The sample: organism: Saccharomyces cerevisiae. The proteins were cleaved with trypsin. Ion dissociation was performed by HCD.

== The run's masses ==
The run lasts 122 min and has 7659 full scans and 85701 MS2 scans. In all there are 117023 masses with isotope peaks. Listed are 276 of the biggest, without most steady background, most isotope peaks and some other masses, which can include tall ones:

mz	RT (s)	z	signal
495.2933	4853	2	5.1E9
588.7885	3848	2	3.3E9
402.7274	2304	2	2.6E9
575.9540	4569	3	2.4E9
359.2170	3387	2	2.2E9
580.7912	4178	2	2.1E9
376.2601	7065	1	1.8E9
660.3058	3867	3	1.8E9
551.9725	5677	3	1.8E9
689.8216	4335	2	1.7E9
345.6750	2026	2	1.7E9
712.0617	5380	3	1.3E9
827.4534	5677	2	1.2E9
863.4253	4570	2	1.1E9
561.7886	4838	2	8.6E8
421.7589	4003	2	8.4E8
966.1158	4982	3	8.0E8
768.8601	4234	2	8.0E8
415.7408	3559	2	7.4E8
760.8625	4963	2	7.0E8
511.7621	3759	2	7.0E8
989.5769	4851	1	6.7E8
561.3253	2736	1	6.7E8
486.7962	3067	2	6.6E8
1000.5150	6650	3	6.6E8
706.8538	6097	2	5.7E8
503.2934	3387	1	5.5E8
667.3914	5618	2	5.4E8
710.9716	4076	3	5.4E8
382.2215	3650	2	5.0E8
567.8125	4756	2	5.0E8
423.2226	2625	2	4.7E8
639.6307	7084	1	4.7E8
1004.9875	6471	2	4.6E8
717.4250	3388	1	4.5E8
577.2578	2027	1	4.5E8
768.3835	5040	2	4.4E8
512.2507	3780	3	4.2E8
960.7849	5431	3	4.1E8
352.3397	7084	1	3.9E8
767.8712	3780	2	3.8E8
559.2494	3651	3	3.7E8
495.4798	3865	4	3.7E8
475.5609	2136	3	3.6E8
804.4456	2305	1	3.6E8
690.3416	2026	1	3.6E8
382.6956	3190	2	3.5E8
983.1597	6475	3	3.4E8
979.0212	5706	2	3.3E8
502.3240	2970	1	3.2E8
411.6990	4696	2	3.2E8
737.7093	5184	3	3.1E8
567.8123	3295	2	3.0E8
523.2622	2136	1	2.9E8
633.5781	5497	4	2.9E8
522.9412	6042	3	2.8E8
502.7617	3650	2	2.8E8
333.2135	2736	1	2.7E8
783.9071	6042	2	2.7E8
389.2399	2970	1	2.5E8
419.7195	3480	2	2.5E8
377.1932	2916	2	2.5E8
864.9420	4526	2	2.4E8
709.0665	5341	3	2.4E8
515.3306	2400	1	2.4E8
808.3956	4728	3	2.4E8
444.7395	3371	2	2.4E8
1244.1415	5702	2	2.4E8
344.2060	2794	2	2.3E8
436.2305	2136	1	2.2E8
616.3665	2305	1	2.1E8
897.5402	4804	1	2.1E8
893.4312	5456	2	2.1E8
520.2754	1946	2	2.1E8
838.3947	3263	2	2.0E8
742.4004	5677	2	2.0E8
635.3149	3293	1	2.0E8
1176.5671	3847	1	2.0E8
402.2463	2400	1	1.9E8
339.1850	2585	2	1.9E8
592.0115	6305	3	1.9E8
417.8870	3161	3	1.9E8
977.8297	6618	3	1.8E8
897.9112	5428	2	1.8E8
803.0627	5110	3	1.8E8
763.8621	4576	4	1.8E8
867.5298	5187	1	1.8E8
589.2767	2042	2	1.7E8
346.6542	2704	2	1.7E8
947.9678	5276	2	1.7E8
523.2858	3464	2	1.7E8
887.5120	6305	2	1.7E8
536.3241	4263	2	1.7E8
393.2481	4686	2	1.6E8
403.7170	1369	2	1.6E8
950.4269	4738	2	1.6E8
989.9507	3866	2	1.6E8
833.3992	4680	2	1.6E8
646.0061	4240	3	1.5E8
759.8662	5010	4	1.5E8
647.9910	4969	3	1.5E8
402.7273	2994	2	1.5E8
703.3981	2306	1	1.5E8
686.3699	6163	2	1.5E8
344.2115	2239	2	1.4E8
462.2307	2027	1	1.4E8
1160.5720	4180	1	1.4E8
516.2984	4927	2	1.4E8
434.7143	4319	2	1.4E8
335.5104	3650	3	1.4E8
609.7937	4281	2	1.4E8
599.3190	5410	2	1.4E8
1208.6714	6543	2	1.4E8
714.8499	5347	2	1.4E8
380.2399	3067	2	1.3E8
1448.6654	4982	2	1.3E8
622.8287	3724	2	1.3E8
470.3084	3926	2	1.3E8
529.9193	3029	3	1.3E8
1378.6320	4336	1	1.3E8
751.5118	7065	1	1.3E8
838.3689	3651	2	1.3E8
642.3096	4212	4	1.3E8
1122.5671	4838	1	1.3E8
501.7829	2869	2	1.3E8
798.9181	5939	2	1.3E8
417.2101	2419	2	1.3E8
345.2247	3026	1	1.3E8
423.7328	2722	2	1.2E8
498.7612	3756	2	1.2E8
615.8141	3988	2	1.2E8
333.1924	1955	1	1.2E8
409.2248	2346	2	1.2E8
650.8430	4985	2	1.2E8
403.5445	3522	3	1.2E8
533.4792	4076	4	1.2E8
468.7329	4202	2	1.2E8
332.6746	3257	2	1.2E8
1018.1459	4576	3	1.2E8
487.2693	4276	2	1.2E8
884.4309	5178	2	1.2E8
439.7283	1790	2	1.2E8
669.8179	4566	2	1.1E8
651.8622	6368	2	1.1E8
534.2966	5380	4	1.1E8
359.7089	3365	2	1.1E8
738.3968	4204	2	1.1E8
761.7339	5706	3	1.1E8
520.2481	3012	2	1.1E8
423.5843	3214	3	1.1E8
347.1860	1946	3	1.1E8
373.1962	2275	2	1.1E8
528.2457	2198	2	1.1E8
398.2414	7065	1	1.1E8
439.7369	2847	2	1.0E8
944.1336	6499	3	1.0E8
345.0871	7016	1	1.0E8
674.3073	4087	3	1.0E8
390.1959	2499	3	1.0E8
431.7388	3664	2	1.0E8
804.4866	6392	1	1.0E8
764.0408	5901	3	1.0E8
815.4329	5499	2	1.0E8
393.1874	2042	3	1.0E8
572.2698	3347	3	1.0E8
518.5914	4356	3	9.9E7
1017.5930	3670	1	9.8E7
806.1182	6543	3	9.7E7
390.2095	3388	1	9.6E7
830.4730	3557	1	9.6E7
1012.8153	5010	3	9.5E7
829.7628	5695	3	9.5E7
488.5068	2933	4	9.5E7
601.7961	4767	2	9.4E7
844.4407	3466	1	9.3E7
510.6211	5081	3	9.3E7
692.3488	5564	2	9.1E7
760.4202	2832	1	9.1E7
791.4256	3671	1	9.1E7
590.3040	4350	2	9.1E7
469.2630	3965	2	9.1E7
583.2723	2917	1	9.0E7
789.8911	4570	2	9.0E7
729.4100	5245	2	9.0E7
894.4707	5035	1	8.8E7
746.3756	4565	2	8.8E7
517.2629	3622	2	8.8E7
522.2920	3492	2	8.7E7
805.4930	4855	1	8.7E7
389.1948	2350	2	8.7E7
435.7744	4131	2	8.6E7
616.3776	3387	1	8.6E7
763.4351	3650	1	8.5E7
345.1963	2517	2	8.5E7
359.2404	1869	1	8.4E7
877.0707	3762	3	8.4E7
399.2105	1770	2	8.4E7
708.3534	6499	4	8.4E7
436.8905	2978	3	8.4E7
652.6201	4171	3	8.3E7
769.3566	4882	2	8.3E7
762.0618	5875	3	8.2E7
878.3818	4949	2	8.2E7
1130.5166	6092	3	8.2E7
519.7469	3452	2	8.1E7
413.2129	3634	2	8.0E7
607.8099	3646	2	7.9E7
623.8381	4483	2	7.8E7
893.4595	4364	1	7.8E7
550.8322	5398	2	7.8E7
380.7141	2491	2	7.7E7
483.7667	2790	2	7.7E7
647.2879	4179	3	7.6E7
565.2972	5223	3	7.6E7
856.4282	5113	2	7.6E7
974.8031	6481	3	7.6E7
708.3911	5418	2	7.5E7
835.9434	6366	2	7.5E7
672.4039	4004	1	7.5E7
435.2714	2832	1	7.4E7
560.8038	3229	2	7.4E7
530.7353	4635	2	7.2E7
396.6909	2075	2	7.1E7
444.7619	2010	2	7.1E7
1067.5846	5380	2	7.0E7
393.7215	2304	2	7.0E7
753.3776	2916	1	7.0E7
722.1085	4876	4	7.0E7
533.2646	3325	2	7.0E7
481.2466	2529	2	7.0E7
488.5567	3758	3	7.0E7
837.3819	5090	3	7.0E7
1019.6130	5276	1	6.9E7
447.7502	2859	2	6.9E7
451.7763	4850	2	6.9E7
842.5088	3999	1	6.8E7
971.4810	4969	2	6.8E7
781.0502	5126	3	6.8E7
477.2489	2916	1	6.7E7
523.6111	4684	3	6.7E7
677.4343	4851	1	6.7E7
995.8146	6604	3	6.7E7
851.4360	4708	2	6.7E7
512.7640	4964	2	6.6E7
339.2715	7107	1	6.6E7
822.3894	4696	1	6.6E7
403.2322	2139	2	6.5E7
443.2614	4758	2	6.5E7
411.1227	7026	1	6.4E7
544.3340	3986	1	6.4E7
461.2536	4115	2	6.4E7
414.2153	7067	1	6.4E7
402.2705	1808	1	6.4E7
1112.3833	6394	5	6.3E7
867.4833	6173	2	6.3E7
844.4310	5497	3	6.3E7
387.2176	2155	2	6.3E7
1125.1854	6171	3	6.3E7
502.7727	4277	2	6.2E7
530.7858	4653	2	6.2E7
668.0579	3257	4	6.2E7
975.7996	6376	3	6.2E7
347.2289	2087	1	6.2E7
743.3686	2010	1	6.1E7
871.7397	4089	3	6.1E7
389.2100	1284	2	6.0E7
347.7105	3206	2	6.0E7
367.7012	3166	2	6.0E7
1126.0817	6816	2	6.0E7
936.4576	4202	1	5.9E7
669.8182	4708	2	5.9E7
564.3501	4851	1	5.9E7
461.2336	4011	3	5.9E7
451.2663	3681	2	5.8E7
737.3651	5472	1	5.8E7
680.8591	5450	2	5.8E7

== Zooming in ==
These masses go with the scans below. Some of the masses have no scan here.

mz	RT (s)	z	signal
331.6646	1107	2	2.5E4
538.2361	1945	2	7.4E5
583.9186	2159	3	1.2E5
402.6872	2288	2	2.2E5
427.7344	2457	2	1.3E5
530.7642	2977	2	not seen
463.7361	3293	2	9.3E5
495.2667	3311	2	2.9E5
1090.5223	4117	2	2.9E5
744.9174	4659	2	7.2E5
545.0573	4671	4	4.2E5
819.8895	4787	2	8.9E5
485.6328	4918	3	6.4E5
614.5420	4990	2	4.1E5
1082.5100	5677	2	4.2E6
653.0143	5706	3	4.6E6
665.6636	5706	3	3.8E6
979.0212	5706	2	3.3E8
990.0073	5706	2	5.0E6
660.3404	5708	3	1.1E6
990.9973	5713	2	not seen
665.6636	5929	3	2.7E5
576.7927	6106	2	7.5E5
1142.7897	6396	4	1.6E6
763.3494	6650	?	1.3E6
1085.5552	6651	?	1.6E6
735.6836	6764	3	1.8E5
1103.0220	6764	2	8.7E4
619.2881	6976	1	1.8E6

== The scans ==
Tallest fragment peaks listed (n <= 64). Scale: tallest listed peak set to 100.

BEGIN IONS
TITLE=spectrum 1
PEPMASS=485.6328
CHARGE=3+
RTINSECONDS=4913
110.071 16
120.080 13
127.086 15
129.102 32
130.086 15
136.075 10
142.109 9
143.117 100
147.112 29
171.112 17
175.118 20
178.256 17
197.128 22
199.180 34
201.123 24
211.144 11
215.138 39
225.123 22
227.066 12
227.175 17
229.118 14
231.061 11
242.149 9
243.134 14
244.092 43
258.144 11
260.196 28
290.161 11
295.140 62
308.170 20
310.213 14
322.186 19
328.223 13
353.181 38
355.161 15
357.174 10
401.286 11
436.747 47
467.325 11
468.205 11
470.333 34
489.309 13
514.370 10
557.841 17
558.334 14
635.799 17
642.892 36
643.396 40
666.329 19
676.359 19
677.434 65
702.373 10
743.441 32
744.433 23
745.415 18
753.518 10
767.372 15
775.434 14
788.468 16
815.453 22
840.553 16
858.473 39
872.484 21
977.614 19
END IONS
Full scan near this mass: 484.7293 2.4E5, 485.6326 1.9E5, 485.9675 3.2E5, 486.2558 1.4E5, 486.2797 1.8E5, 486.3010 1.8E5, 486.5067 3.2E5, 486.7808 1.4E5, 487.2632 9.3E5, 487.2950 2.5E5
Peak identities: a(2)+ at 143.117 | b(9)++ at 436.747 | y(12)++ M+1 at 643.396 | y(12)++ at 642.892 | y(4)+ at 470.333 | y(1)-H2O+ at 129.102 | y(1)+ at 147.112 | y(2)+ at 260.196 | b(9)+ at 872.484 | b(6)++ at 308.170 | y(9)+ at 977.614 | b(2)+ at 171.112 | y(10)++ at 557.841 | y(8)+ at 840.553 | immonium H at 110.071 | y(1)-NH3+ at 130.086 | y(9)++ at 489.309 | int(SGL) at 258.144 | b(7)+ at 702.373 | y(7)+ at 753.518
Proposed sequence: GIGIHHSGLLPILK, secure, 99%

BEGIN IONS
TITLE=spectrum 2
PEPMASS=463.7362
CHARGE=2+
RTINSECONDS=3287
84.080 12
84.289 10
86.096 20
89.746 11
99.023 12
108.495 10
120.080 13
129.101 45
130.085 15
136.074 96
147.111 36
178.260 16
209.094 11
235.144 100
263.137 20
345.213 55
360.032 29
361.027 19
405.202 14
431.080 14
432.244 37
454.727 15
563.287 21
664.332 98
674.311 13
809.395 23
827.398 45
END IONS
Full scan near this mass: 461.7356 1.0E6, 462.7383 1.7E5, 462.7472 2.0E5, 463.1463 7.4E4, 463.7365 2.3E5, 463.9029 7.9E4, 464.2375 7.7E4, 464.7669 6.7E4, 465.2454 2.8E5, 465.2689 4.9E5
Peak identities: a(2)+ at 235.144 | y(6)+ at 664.332 | immonium Y at 136.074 | y(3)+ at 345.213 | y(7)+ at 827.398 | y(1)-H2O+ at 129.101 | y(4)+ at 432.244 | y(1)+ at 147.111 | y(7)-H2O+ at 809.395 | y(5)+ at 563.287 | b(2)+ at 263.137 | prec-H2O++ at 454.727 | y(1)-NH3+ at 130.085 | y(7)-H2O++ at 405.202 | immonium K-NH3 at 84.080
Proposed sequence: VYTMSPTK, secure, 99%

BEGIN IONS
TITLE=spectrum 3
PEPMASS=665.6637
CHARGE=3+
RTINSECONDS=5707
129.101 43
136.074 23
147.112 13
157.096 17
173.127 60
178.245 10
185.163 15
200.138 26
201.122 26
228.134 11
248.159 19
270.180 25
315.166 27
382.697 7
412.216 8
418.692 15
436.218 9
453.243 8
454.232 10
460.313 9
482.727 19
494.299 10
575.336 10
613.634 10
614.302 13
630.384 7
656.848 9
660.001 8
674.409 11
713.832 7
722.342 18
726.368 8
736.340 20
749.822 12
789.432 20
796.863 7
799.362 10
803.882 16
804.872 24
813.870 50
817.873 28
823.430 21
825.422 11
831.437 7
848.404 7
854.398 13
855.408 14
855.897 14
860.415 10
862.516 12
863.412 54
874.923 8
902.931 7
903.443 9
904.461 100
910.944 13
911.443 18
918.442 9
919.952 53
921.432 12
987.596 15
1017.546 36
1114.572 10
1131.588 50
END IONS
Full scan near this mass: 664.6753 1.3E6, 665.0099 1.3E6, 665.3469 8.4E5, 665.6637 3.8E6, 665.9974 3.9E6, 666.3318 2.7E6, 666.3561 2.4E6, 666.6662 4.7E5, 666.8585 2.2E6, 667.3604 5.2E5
Peak identities: y(15)++ at 863.412 | y(16)++ at 919.952 | y(14)++ at 813.870 | a(2)+ at 129.101 | int(SLN) at 315.166 | b(3)+ at 270.180 | y(14)-H2O++ at 804.872 | immonium Y at 136.074 | y(2)+ at 248.159 | y(16)-NH3++ at 911.443 | b(2)+ at 157.096 | y(1)+ at 147.112 | y(15)-H2O++ at 854.398 | y(16)-H2O++ at 910.944 | y(16)+++ at 613.634 | y(8)+ at 918.442 | y(6)-H2O+ at 726.368 | prec-NH3+++ at 660.001 | y(7)+ at 831.437
Proposed sequence: GVLVSLNDQISSGYYITK and a calcium ion in place of two protons (+37.947 Da), position not fixed by the fragments, uncertain, 40%

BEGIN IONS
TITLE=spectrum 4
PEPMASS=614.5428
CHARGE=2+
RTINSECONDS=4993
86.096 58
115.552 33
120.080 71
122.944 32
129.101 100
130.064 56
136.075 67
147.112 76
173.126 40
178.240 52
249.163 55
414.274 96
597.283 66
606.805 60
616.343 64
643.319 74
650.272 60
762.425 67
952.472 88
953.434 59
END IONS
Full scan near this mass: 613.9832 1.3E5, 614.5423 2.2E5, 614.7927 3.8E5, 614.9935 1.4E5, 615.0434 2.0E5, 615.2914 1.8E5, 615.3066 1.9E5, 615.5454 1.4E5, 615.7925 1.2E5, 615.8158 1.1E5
Peak identities: none made
Proposed sequence: no reliable match

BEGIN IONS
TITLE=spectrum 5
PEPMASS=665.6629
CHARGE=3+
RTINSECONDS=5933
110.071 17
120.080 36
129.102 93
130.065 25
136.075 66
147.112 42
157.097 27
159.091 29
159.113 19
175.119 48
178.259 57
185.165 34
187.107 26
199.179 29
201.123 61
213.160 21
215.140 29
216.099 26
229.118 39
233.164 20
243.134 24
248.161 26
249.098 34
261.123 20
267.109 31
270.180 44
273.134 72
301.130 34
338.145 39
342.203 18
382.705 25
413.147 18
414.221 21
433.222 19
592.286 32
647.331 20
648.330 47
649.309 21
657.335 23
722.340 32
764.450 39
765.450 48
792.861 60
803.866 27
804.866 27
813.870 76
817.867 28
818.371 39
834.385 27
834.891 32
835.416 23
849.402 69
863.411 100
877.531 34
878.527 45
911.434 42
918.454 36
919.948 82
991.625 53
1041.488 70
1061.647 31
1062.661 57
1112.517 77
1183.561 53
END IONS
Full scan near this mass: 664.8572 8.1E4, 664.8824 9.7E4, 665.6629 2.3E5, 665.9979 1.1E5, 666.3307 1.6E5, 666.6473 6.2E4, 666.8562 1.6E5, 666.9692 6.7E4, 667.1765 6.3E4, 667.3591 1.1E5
Peak identities: y(15)++ at 863.411 | a(2)+ at 129.102 | y(16)++ at 919.948 | y(14)++ at 813.870 | immonium Y at 136.075 | b(3)+ at 270.180 | y(1)+ at 147.112 | y(16)-NH3++ at 911.434 | b(8)-H2O+ at 818.371 | y(8)+ at 918.454 | y(14)-H2O++ at 804.866 | b(2)+ at 157.097 | y(2)+ at 248.161
Proposed sequence: GVLVSLNDQISSGYYITK plus a calcium ion in place of two protons (+37.947 Da), site not determined, uncertain, 40%

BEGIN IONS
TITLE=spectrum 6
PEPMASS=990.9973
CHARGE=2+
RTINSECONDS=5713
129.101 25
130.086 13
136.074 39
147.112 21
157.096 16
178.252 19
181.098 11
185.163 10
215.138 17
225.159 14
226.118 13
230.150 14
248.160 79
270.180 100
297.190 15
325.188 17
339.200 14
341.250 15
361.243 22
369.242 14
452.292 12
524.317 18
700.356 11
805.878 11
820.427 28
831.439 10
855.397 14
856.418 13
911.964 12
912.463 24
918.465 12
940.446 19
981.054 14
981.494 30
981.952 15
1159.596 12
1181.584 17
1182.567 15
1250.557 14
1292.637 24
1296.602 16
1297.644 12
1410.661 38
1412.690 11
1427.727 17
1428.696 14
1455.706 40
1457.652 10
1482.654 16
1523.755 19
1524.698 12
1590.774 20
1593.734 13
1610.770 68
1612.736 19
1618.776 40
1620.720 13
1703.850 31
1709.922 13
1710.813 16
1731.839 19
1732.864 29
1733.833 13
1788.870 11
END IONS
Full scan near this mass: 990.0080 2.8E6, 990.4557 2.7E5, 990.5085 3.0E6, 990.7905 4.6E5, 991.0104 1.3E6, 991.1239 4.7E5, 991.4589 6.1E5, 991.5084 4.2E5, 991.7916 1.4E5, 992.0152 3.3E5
Peak identities: b(3)+ at 270.180 | y(2)+ at 248.160 | immonium Y at 136.074 | a(2)+ at 129.101 | y(3)+ at 361.243 | y(1)+ at 147.112 | y(14)+ at 1612.736 | y(4)+ at 524.317 | b(2)+ at 157.096 | y(2)-H2O+ at 230.150 | b(15)+ at 1620.720 | b(16)+ at 1733.833 | y(1)-NH3+ at 130.086 | y(15)++ at 856.418 | y(8)+ at 918.465 | y(10)+ at 1159.596
Proposed sequence: GVLVSLNDQISSGYYITK with an aluminium ion in place of three protons (+23.958 Da); the site is not settled, probable, 90%

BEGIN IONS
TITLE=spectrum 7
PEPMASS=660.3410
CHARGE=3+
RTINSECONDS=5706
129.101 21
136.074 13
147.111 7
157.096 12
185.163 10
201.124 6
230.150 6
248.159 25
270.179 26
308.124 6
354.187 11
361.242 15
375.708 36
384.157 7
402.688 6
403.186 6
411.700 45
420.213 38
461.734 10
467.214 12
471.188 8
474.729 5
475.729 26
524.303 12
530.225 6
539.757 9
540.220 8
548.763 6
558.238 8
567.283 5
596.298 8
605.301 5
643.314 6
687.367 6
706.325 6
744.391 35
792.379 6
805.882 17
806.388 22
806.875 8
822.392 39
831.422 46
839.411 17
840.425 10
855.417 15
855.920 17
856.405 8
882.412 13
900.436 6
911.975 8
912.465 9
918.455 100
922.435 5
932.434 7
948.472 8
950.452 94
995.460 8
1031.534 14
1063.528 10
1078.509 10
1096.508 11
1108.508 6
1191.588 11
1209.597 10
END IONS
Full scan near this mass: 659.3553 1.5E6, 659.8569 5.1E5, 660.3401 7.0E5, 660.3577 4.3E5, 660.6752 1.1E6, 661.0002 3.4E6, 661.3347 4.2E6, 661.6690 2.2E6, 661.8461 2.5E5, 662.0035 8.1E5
Against scan 6, this peptide measures about 1.98 Da lighter. Shared peaks include scan 6's b(2)+, b(3)+, y(1)+, y(2)+, y(3)+ and y(8)+. Moved by the same mass, divided by the ion's charge: that scan's y(15)++ to 855.417.
Peak identities: y(8)+ at 918.455 | y(7)+ at 831.422 | y(6)+ at 744.391 | b(3)+ at 270.179 | y(2)+ at 248.159 | y(14)++ M+1 at 806.388 | a(2)+ at 129.101 | y(15)++ M+1 at 855.920 | y(14)++ at 805.882 | y(3)+ at 361.242 | y(15)++ at 855.417 | y(9)+ at 1031.534 | immonium Y at 136.074 | b(2)+ at 157.096 | y(4)+ at 524.303 | int(SGYY) at 471.188 | b(9)+ at 948.472 | y(1)+ at 147.111 | int(SGY) at 308.124 | y(8)-H2O+ at 900.436 | y(5)+ at 687.367 | y(2)-H2O+ at 230.150
Proposed sequence: GVLVSLNDQISSGYYITK with a sodium ion in place of a proton (+21.982 Da) (unlocalised), probable, 90%

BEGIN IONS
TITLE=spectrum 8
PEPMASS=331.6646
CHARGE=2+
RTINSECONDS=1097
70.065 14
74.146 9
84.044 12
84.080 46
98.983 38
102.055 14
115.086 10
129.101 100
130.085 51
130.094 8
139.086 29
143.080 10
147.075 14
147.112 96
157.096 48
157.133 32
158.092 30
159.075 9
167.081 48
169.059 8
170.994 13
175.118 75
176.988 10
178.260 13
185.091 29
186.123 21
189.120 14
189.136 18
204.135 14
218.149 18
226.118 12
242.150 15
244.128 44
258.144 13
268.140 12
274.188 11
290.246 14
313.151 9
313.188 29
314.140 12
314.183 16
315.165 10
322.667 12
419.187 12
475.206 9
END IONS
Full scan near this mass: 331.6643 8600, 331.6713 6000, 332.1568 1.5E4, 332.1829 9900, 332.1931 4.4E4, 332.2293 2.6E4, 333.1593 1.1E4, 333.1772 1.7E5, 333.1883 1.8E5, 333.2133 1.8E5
Peak identities: none made
Proposed sequence: none found

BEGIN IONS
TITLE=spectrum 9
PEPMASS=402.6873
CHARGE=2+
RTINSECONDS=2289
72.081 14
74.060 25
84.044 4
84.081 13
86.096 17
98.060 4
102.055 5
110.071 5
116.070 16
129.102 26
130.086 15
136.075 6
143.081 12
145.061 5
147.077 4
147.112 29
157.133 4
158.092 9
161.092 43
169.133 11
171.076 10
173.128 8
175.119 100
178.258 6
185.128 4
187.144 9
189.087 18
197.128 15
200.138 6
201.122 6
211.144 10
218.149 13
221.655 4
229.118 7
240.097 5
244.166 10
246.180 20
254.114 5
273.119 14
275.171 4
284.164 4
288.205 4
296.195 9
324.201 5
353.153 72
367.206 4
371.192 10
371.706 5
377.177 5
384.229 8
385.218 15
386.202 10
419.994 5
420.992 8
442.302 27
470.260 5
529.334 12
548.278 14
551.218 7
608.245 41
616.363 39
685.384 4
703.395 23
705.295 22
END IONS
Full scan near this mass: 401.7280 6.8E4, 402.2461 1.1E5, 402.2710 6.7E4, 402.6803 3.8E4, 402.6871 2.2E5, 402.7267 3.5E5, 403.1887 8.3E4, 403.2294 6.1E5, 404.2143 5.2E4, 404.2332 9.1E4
Peak identities: y(1)+ at 175.119 | y(6)++ at 353.153 | y(5)+ at 608.245 | y(6)+ at 705.295 | b(2)+ at 197.128 | y(2)-NH3+ at 273.119 | immonium V at 72.081 | a(2)+ at 169.133 | y(1)-NH3+ at 158.092 | y(4)+ at 551.218 | y(3)+ at 377.177
Proposed sequence: VPGC[+71.0371]SDR, probable, 90%
Probably mixed in: TSSSPVVK [z=2] - y(1)+ at 147.112 | b(2)+ at 189.087 | y(2)+ at 246.180 | y(4)+ at 442.302 | y(5)+ at 529.334 | y(6)+ at 616.363 | y(7)+ at 703.395

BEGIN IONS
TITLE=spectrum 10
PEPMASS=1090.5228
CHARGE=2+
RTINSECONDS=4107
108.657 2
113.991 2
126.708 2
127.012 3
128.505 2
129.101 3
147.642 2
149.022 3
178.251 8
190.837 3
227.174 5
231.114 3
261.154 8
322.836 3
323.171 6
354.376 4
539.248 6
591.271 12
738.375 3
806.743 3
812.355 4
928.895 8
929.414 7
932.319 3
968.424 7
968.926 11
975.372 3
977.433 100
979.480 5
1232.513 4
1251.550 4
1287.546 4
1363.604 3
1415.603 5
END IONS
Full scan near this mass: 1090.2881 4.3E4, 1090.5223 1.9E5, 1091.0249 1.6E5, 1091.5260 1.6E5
Peak identities: y(18)++ at 977.433 | y(5)+ at 591.271 | y(18)-NH3++ at 968.926 | y(2)+ at 261.154 | y(18)-H2O++ at 968.424 | int(PPQ) at 323.171 | b(2)+ at 227.174 | y(1)-H2O+ at 129.101
Proposed sequence: IIPPQTDEGSYSTSISNENK, probable, 90%

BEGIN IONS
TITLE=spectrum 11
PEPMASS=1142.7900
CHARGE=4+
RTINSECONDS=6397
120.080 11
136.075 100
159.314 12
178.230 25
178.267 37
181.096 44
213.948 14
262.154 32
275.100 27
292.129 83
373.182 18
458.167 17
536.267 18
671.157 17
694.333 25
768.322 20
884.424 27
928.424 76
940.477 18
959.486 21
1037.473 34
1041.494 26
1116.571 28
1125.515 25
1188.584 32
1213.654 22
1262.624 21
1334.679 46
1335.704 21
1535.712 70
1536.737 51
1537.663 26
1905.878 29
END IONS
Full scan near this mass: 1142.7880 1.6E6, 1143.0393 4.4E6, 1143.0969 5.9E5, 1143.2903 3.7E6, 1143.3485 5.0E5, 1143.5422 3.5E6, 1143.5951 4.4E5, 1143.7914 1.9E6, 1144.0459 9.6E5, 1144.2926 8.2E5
Peak identities: immonium Y at 136.075 | b(2)+ at 292.129 | y(8)+ at 928.424 | y(13)+ at 1535.712 | y(10)+ at 1188.584 | b(2)-NH3+ at 275.100 | y(9)+ at 1041.494 | y(6)+ at 694.333 | immonium F at 120.080
Proposed sequence: YQNSYEPFQYLHTDIFGPVHNLPNSAPSYFISFTDETTK, uncertain, 60%

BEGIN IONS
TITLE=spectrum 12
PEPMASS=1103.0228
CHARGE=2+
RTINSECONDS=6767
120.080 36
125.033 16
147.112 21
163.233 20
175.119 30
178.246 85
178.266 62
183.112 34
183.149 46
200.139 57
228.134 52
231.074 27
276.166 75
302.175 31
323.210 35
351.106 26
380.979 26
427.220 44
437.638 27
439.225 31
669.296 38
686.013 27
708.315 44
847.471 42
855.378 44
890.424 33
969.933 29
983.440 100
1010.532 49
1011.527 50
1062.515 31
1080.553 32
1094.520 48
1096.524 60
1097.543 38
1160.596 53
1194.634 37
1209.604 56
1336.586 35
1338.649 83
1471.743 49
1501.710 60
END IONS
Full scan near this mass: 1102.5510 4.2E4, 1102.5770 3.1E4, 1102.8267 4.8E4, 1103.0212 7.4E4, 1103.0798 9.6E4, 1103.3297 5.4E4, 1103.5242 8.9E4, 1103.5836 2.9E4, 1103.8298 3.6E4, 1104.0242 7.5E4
Peak identities: y(7)+ at 983.440 | y(10)+ at 1338.649 | y(2)+ at 276.166 | y(8)+ at 1096.524 | y(11)+ at 1501.710 | a(2)+ at 200.139 | y(9)+ at 1209.604 | b(2)+ at 228.134 | y(5)+ at 708.315 | y(6)+ at 855.378 | immonium F at 120.080 | b(3)-H2O+ at 323.210 | y(1)+ at 175.119
Proposed sequence: QVLDM(+15.99)TYELIQFMWDTR, secure, 99%

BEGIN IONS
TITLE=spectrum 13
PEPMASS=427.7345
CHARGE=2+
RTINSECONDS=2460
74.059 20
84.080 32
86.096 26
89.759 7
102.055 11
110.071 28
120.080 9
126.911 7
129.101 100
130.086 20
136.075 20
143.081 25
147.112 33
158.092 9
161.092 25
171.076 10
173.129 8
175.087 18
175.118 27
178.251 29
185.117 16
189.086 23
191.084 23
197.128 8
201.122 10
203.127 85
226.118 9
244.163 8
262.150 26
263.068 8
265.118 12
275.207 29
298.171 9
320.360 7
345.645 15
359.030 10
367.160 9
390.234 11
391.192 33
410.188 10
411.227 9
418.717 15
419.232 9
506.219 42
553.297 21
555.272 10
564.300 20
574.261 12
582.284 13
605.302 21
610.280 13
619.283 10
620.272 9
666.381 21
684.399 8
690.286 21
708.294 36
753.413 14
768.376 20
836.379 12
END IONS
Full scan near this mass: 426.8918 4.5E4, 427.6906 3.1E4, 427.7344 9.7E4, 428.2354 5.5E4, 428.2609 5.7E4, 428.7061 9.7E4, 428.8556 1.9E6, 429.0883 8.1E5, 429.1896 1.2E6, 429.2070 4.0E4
Peak identities: y(1)-H2O+ at 129.101 | y(1)+ at 147.112 | immonium K-NH3 at 84.080 | y(2)+ at 275.207 | immonium L/I at 86.096 | a(2)+ at 161.092 | b(2)+ at 189.086 | y(5)+ at 666.381 | y(4)+ at 553.297 | immonium Y at 136.075 | a(1)+ at 74.059 | y(1)-NH3+ at 130.086 | y(6)+ at 753.413 | y(3)+ at 390.234 | b(2)-H2O+ at 171.076
Proposed sequence: TSLYDKK, secure, 99%

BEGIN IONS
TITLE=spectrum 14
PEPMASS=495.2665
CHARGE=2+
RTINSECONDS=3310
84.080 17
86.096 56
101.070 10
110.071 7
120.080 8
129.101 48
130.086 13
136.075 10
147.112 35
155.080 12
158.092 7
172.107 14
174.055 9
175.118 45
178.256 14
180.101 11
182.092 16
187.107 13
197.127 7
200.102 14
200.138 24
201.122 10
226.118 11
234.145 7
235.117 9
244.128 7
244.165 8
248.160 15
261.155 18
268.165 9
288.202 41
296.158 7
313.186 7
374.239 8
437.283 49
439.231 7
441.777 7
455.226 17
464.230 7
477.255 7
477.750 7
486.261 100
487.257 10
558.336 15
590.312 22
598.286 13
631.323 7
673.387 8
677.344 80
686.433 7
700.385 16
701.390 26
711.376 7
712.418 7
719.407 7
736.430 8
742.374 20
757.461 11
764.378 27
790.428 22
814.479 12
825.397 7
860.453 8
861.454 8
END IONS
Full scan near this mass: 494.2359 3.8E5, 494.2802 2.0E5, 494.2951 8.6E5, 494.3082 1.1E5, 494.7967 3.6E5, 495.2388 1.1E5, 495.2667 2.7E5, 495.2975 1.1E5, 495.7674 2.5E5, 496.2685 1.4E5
Peak identities: prec-H2O++ at 486.261 | y(6)+ at 677.344 | immonium L/I at 86.096 | y(1)-H2O+ at 129.101 | y(1)+ at 147.112 | y(5)+ at 590.312 | y(7)+ at 790.428 | y(2)+ at 261.155 | immonium K-NH3 at 84.080 | b(2)-H2O+ at 182.092 | b(2)+ at 200.102 | a(2)+ at 172.107 | b(6)-H2O+ at 598.286 | y(1)-NH3+ at 130.086 | a(1)+ at 101.070 | int(IS) at 201.122 | y(3)+ at 374.239 | b(3)-NH3+ at 296.158 | b(3)+ at 313.186 | y(2)-NH3+ at 244.128
Proposed sequence: QAISSELNK, secure, 99%

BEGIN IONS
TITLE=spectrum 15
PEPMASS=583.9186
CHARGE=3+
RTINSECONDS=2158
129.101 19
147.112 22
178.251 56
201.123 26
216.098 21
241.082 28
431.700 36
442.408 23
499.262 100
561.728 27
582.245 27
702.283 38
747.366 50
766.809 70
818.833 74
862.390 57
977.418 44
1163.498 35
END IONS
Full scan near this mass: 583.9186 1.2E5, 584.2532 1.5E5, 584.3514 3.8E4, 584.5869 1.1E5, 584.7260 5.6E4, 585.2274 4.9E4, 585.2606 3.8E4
Peak identities: y(15)++ at 818.833 | y(14)-NH3++ at 766.809 | y(8)+ at 862.390 | y(7)+ at 747.366 | y(9)+ at 977.418 | y(13)-H2O++ at 702.283 | y(8)++ at 431.700 | y(11)++ at 582.245 | b(2)+ at 201.123 | y(1)+ at 147.112 | int(SQ) at 216.098 | y(1)-H2O+ at 129.101
Proposed sequence: ISQEEGEDN(+0.98)GGEDNKK, probable, 90%

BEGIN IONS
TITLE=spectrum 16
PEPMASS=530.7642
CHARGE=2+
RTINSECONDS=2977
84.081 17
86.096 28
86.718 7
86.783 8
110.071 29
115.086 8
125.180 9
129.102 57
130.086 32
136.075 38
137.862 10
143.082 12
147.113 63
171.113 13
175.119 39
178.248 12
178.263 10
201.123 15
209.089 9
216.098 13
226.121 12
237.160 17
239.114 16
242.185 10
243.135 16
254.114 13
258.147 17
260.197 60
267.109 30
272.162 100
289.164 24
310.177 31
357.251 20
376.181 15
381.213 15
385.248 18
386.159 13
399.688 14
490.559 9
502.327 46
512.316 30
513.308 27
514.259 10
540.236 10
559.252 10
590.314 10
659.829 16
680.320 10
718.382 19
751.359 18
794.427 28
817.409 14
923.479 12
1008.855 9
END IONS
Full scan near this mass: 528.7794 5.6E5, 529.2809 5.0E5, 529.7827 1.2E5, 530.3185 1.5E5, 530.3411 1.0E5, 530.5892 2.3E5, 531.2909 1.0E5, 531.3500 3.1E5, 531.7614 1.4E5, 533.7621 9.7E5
Peak identities: y(1)+ at 147.113 | y(1)-H2O+ at 129.102 | immonium Y at 136.075 | y(1)-NH3+ at 130.086 | y(2)+ at 310.177 | b(2)+ at 267.109 | immonium H at 110.071 | immonium L/I at 86.096 | y(6)+ at 794.427 | b(6)+ at 751.359 | immonium K-NH3 at 84.081 | a(2)+ at 239.114 | b(6)++ at 376.181 | y(3)+ at 381.213 | b(3)-H2O+ at 386.159 | y(7)+ at 923.479 | b(5)+ at 680.320
Proposed sequence: HEHYLAYK, secure, 99%

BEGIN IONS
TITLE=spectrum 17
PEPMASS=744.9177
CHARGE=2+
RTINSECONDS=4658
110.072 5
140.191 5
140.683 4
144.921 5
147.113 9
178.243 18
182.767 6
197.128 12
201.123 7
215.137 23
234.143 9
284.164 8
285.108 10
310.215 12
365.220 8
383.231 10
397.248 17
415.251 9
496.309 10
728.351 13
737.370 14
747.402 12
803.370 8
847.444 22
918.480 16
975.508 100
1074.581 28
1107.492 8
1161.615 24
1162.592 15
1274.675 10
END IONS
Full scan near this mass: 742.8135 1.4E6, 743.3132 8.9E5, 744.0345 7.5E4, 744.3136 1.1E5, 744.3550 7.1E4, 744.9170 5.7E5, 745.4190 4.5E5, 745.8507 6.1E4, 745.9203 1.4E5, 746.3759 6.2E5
Peak identities: y(10)+ at 975.508 | y(11)+ at 1074.581 | y(12)+ at 1161.615 | b(2)+ at 215.137 | y(8)+ at 847.444 | b(4)-H2O+ at 397.248 | y(9)+ at 918.480 | b(3)-H2O+ at 310.215 | b(2)-H2O+ at 197.128 | y(13)+ at 1274.675 | b(5)-H2O+ at 496.309 | b(4)+ at 415.251 | y(1)+ at 147.113 | int(LS) at 201.123
Proposed sequence: LTLSVGATPTSNSLK, secure, 99%

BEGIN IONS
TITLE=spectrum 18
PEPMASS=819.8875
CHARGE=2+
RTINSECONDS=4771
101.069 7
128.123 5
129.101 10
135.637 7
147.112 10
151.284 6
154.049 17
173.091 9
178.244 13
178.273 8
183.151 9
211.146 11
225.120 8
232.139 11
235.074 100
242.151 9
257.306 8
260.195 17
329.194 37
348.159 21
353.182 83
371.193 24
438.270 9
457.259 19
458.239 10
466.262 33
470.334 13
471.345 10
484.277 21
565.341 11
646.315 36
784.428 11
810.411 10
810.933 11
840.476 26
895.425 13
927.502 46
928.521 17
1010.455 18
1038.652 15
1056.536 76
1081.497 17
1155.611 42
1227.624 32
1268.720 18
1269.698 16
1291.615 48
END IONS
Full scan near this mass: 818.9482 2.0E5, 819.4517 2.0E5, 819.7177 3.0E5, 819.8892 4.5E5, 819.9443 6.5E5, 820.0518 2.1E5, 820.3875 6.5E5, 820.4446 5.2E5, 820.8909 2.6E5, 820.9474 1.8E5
Peak identities: b(2)+ at 235.074 | y(12)+ at 1291.615 | y(12)++ at 646.315 | y(12)-CH4SO+ at 1227.624 | b(3)+ at 348.159 | y(9)+ at 1010.455 | y(10)+ at 1081.497 | y(8)+ at 895.425 | y(1)+ at 147.112 | y(1)-H2O+ at 129.101
Proposed sequence: SM(+15.99)IPLADM(+15.99)LNADTSK, probable, 90%

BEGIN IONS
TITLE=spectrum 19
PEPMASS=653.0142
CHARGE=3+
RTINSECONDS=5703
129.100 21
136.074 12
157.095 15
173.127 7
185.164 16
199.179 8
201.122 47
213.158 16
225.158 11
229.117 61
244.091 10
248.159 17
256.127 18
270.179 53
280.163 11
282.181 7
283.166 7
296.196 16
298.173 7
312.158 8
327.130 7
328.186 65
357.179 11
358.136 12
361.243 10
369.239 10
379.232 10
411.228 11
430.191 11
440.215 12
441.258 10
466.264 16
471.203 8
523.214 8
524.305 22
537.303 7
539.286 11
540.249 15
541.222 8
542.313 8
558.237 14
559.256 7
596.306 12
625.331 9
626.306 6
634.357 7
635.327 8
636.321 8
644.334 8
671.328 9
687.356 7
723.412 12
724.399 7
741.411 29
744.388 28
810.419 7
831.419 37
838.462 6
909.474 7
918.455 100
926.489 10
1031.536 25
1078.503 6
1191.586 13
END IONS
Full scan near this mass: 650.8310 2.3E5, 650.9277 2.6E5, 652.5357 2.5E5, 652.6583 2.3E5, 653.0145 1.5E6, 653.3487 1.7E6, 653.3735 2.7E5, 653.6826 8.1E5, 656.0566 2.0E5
Relative to scan 7, this peptide measures about 21.98 Da lighter. The peaks in common include scan 7's b(3)+, y(2)+, y(3)+, y(4)+, y(6)+, y(7)+, y(8)+ and y(9)+. Shifted by that mass: scan 7's b(9)+ to 926.489.
Peak identities: y(8)+ at 918.455 | b(3)+ at 270.179 | y(7)+ at 831.419 | y(6)+ at 744.388 | y(9)+ at 1031.536 | y(4)+ at 524.305 | a(2)+ at 129.100 | y(2)+ at 248.159 | b(2)+ at 157.095 | immonium Y at 136.074 | int(YYI) at 440.215 | int(NDQ) at 358.136 | int(SLND) at 430.191 | y(3)+ at 361.243 | b(9)+ at 926.489
Proposed sequence: GVLVSLNDQISSGYYITK, secure, 99%

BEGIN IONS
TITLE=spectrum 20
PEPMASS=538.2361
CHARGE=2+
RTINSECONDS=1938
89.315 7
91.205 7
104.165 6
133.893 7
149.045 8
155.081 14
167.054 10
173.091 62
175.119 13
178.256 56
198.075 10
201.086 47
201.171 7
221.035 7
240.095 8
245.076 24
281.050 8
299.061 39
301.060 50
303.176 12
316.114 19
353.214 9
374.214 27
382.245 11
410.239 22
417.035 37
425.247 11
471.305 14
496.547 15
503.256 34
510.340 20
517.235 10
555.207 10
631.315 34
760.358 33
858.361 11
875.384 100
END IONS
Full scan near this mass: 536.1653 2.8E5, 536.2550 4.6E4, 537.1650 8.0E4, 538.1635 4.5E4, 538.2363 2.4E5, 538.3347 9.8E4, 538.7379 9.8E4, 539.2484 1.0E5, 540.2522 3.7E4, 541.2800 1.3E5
Peak identities: y(7)+ at 875.384 | a(2)+ at 173.091 | b(2)+ at 201.086 | y(4)+ at 503.256 | y(5)+ at 631.315 | y(6)+ at 760.358 | y(3)+ at 374.214 | int(ED) at 245.076 | b(3)+ at 316.114 | y(1)+ at 175.119 | y(2)+ at 303.176 | y(7)-NH3+ at 858.361 | b(5)-H2O+ at 555.207
Proposed sequence: AEDEQEAQR, secure, 99%

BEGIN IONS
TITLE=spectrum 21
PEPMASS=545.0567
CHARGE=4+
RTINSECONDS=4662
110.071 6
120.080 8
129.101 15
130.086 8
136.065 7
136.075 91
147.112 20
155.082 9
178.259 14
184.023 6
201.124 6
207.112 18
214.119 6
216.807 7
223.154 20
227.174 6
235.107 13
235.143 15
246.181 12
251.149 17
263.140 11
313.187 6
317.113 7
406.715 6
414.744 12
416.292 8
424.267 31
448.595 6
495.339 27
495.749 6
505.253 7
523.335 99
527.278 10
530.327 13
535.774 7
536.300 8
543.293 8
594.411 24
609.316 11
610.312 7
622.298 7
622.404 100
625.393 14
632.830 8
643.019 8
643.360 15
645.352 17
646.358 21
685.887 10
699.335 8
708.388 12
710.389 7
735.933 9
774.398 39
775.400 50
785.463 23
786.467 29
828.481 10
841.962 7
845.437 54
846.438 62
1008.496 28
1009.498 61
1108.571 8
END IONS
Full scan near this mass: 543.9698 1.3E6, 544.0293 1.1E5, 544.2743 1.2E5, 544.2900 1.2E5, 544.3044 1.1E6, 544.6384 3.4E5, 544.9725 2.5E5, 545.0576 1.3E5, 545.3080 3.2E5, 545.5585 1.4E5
Peak identities: a(2)+ at 223.154 | y(1)+ at 147.112 | b(2)+ at 251.149 | y(1)-H2O+ at 129.101 | y(6)-NH3+ at 643.360 | y(2)+ at 246.181 | y(8)++ at 414.744 | b(6)+ at 708.388 | b(5)+ at 609.316 | y(8)+ at 828.481 | y(13)++ at 685.887 | y(1)-NH3+ at 130.086 | y(18)+++ at 643.019 | immonium F at 120.080 | y(16)++ at 841.962 | immonium H at 110.071
Proposed sequence: HLPFNVVNKDGKPAVEVSVK, probable, 90%

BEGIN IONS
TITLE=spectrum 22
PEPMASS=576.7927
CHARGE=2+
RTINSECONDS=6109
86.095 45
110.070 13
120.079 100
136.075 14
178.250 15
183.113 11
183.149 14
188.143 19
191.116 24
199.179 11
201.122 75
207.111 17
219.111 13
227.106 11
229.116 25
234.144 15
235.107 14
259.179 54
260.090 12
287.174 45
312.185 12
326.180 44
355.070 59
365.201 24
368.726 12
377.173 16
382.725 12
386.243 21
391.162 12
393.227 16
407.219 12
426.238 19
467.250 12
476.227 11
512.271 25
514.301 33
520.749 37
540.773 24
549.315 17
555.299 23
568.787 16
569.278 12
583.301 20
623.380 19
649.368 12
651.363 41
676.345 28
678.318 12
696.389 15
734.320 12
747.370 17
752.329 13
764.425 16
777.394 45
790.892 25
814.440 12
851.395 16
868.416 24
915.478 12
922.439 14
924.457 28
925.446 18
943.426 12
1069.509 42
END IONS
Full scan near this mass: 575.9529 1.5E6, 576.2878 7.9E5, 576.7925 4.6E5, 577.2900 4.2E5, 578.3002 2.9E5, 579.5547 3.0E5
Peak identities: immonium F at 120.079 | a(2)+ at 201.122 | immonium L/I at 86.095 | y(7)+ at 777.394 | y(6)+ at 676.345 | y(8)+ at 924.457 | b(2)+ at 229.116 | y(4)+ at 476.227
Proposed sequence: DLFTSIVDDK, secure, 99%

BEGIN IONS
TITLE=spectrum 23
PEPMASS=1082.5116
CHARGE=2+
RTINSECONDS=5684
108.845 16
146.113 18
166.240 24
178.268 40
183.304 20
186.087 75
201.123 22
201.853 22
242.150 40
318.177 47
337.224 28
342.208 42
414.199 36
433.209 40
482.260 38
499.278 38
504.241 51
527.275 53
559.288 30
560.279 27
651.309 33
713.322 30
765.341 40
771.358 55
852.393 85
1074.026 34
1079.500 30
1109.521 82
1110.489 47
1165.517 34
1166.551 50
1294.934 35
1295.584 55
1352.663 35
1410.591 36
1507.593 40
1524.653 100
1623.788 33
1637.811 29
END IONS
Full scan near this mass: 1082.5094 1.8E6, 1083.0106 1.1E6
Peak identities: y(15)+ at 1524.653 | y(8)+ at 852.393 | y(11)+ at 1109.521 | b(2)+ at 186.087 | y(13)+ at 1295.584 | b(5)+ at 527.275 | y(5)+ at 504.241 | y(3)+ at 318.177 | y(7)+ at 765.341 | int(QL) at 242.150 | y(4)+ at 433.209 | b(4)+ at 414.199 | y(14)+ at 1410.591 | y(6)+ at 651.309 | int(SL) at 201.123
Proposed sequence: GQLDLINDGEGSLSNFADNGK, secure, 99%

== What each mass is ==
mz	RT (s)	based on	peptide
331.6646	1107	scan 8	unknown
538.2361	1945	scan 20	AEDEQEAQR
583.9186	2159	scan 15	ISQEEGEDN(+0.98)GGEDNKK
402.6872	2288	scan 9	VPGC[+71.0371]SDR
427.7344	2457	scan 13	TSLYDKK
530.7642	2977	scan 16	HEHYLAYK
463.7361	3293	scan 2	VYTMSPTK
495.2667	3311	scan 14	QAISSELNK
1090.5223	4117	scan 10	IIPPQTDEGSYSTSISNENK
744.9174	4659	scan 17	LTLSVGATPTSNSLK
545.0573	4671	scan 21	HLPFNVVNKDGKPAVEVSVK
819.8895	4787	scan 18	SM(+15.99)IPLADM(+15.99)LNADTSK
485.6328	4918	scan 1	GIGIHHSGLLPILK
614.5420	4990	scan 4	unknown
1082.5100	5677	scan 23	GQLDLINDGEGSLSNFADNGK
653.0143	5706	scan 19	GVLVSLNDQISSGYYITK
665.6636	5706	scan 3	GVLVSLNDQISSGYYITK plus a calcium ion in place of two protons (+37.947 Da), site not determined (only a guess)
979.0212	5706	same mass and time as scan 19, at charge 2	GVLVSLNDQISSGYYITK
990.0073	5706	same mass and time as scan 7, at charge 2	GVLVSLNDQISSGYYITK, carrying a sodium ion in place of a proton (+21.982 Da) at an undetermined site
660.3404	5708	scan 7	GVLVSLNDQISSGYYITK, carrying a sodium ion in place of a proton (+21.982 Da) at an undetermined site
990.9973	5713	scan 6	GVLVSLNDQISSGYYITK plus an aluminium ion in place of three protons (+23.958 Da), site not determined
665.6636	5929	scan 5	GVLVSLNDQISSGYYITK with a calcium ion in place of two protons (+37.947 Da) (unlocalised) (only a guess)
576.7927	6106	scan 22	DLFTSIVDDK
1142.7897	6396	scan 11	YQNSYEPFQYLHTDIFGPVHNLPNSAPSYFISFTDETTK (uncertain)
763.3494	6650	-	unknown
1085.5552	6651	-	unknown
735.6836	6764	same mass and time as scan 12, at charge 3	QVLDM(+15.99)TYELIQFMWDTR
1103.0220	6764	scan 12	QVLDM(+15.99)TYELIQFMWDTR
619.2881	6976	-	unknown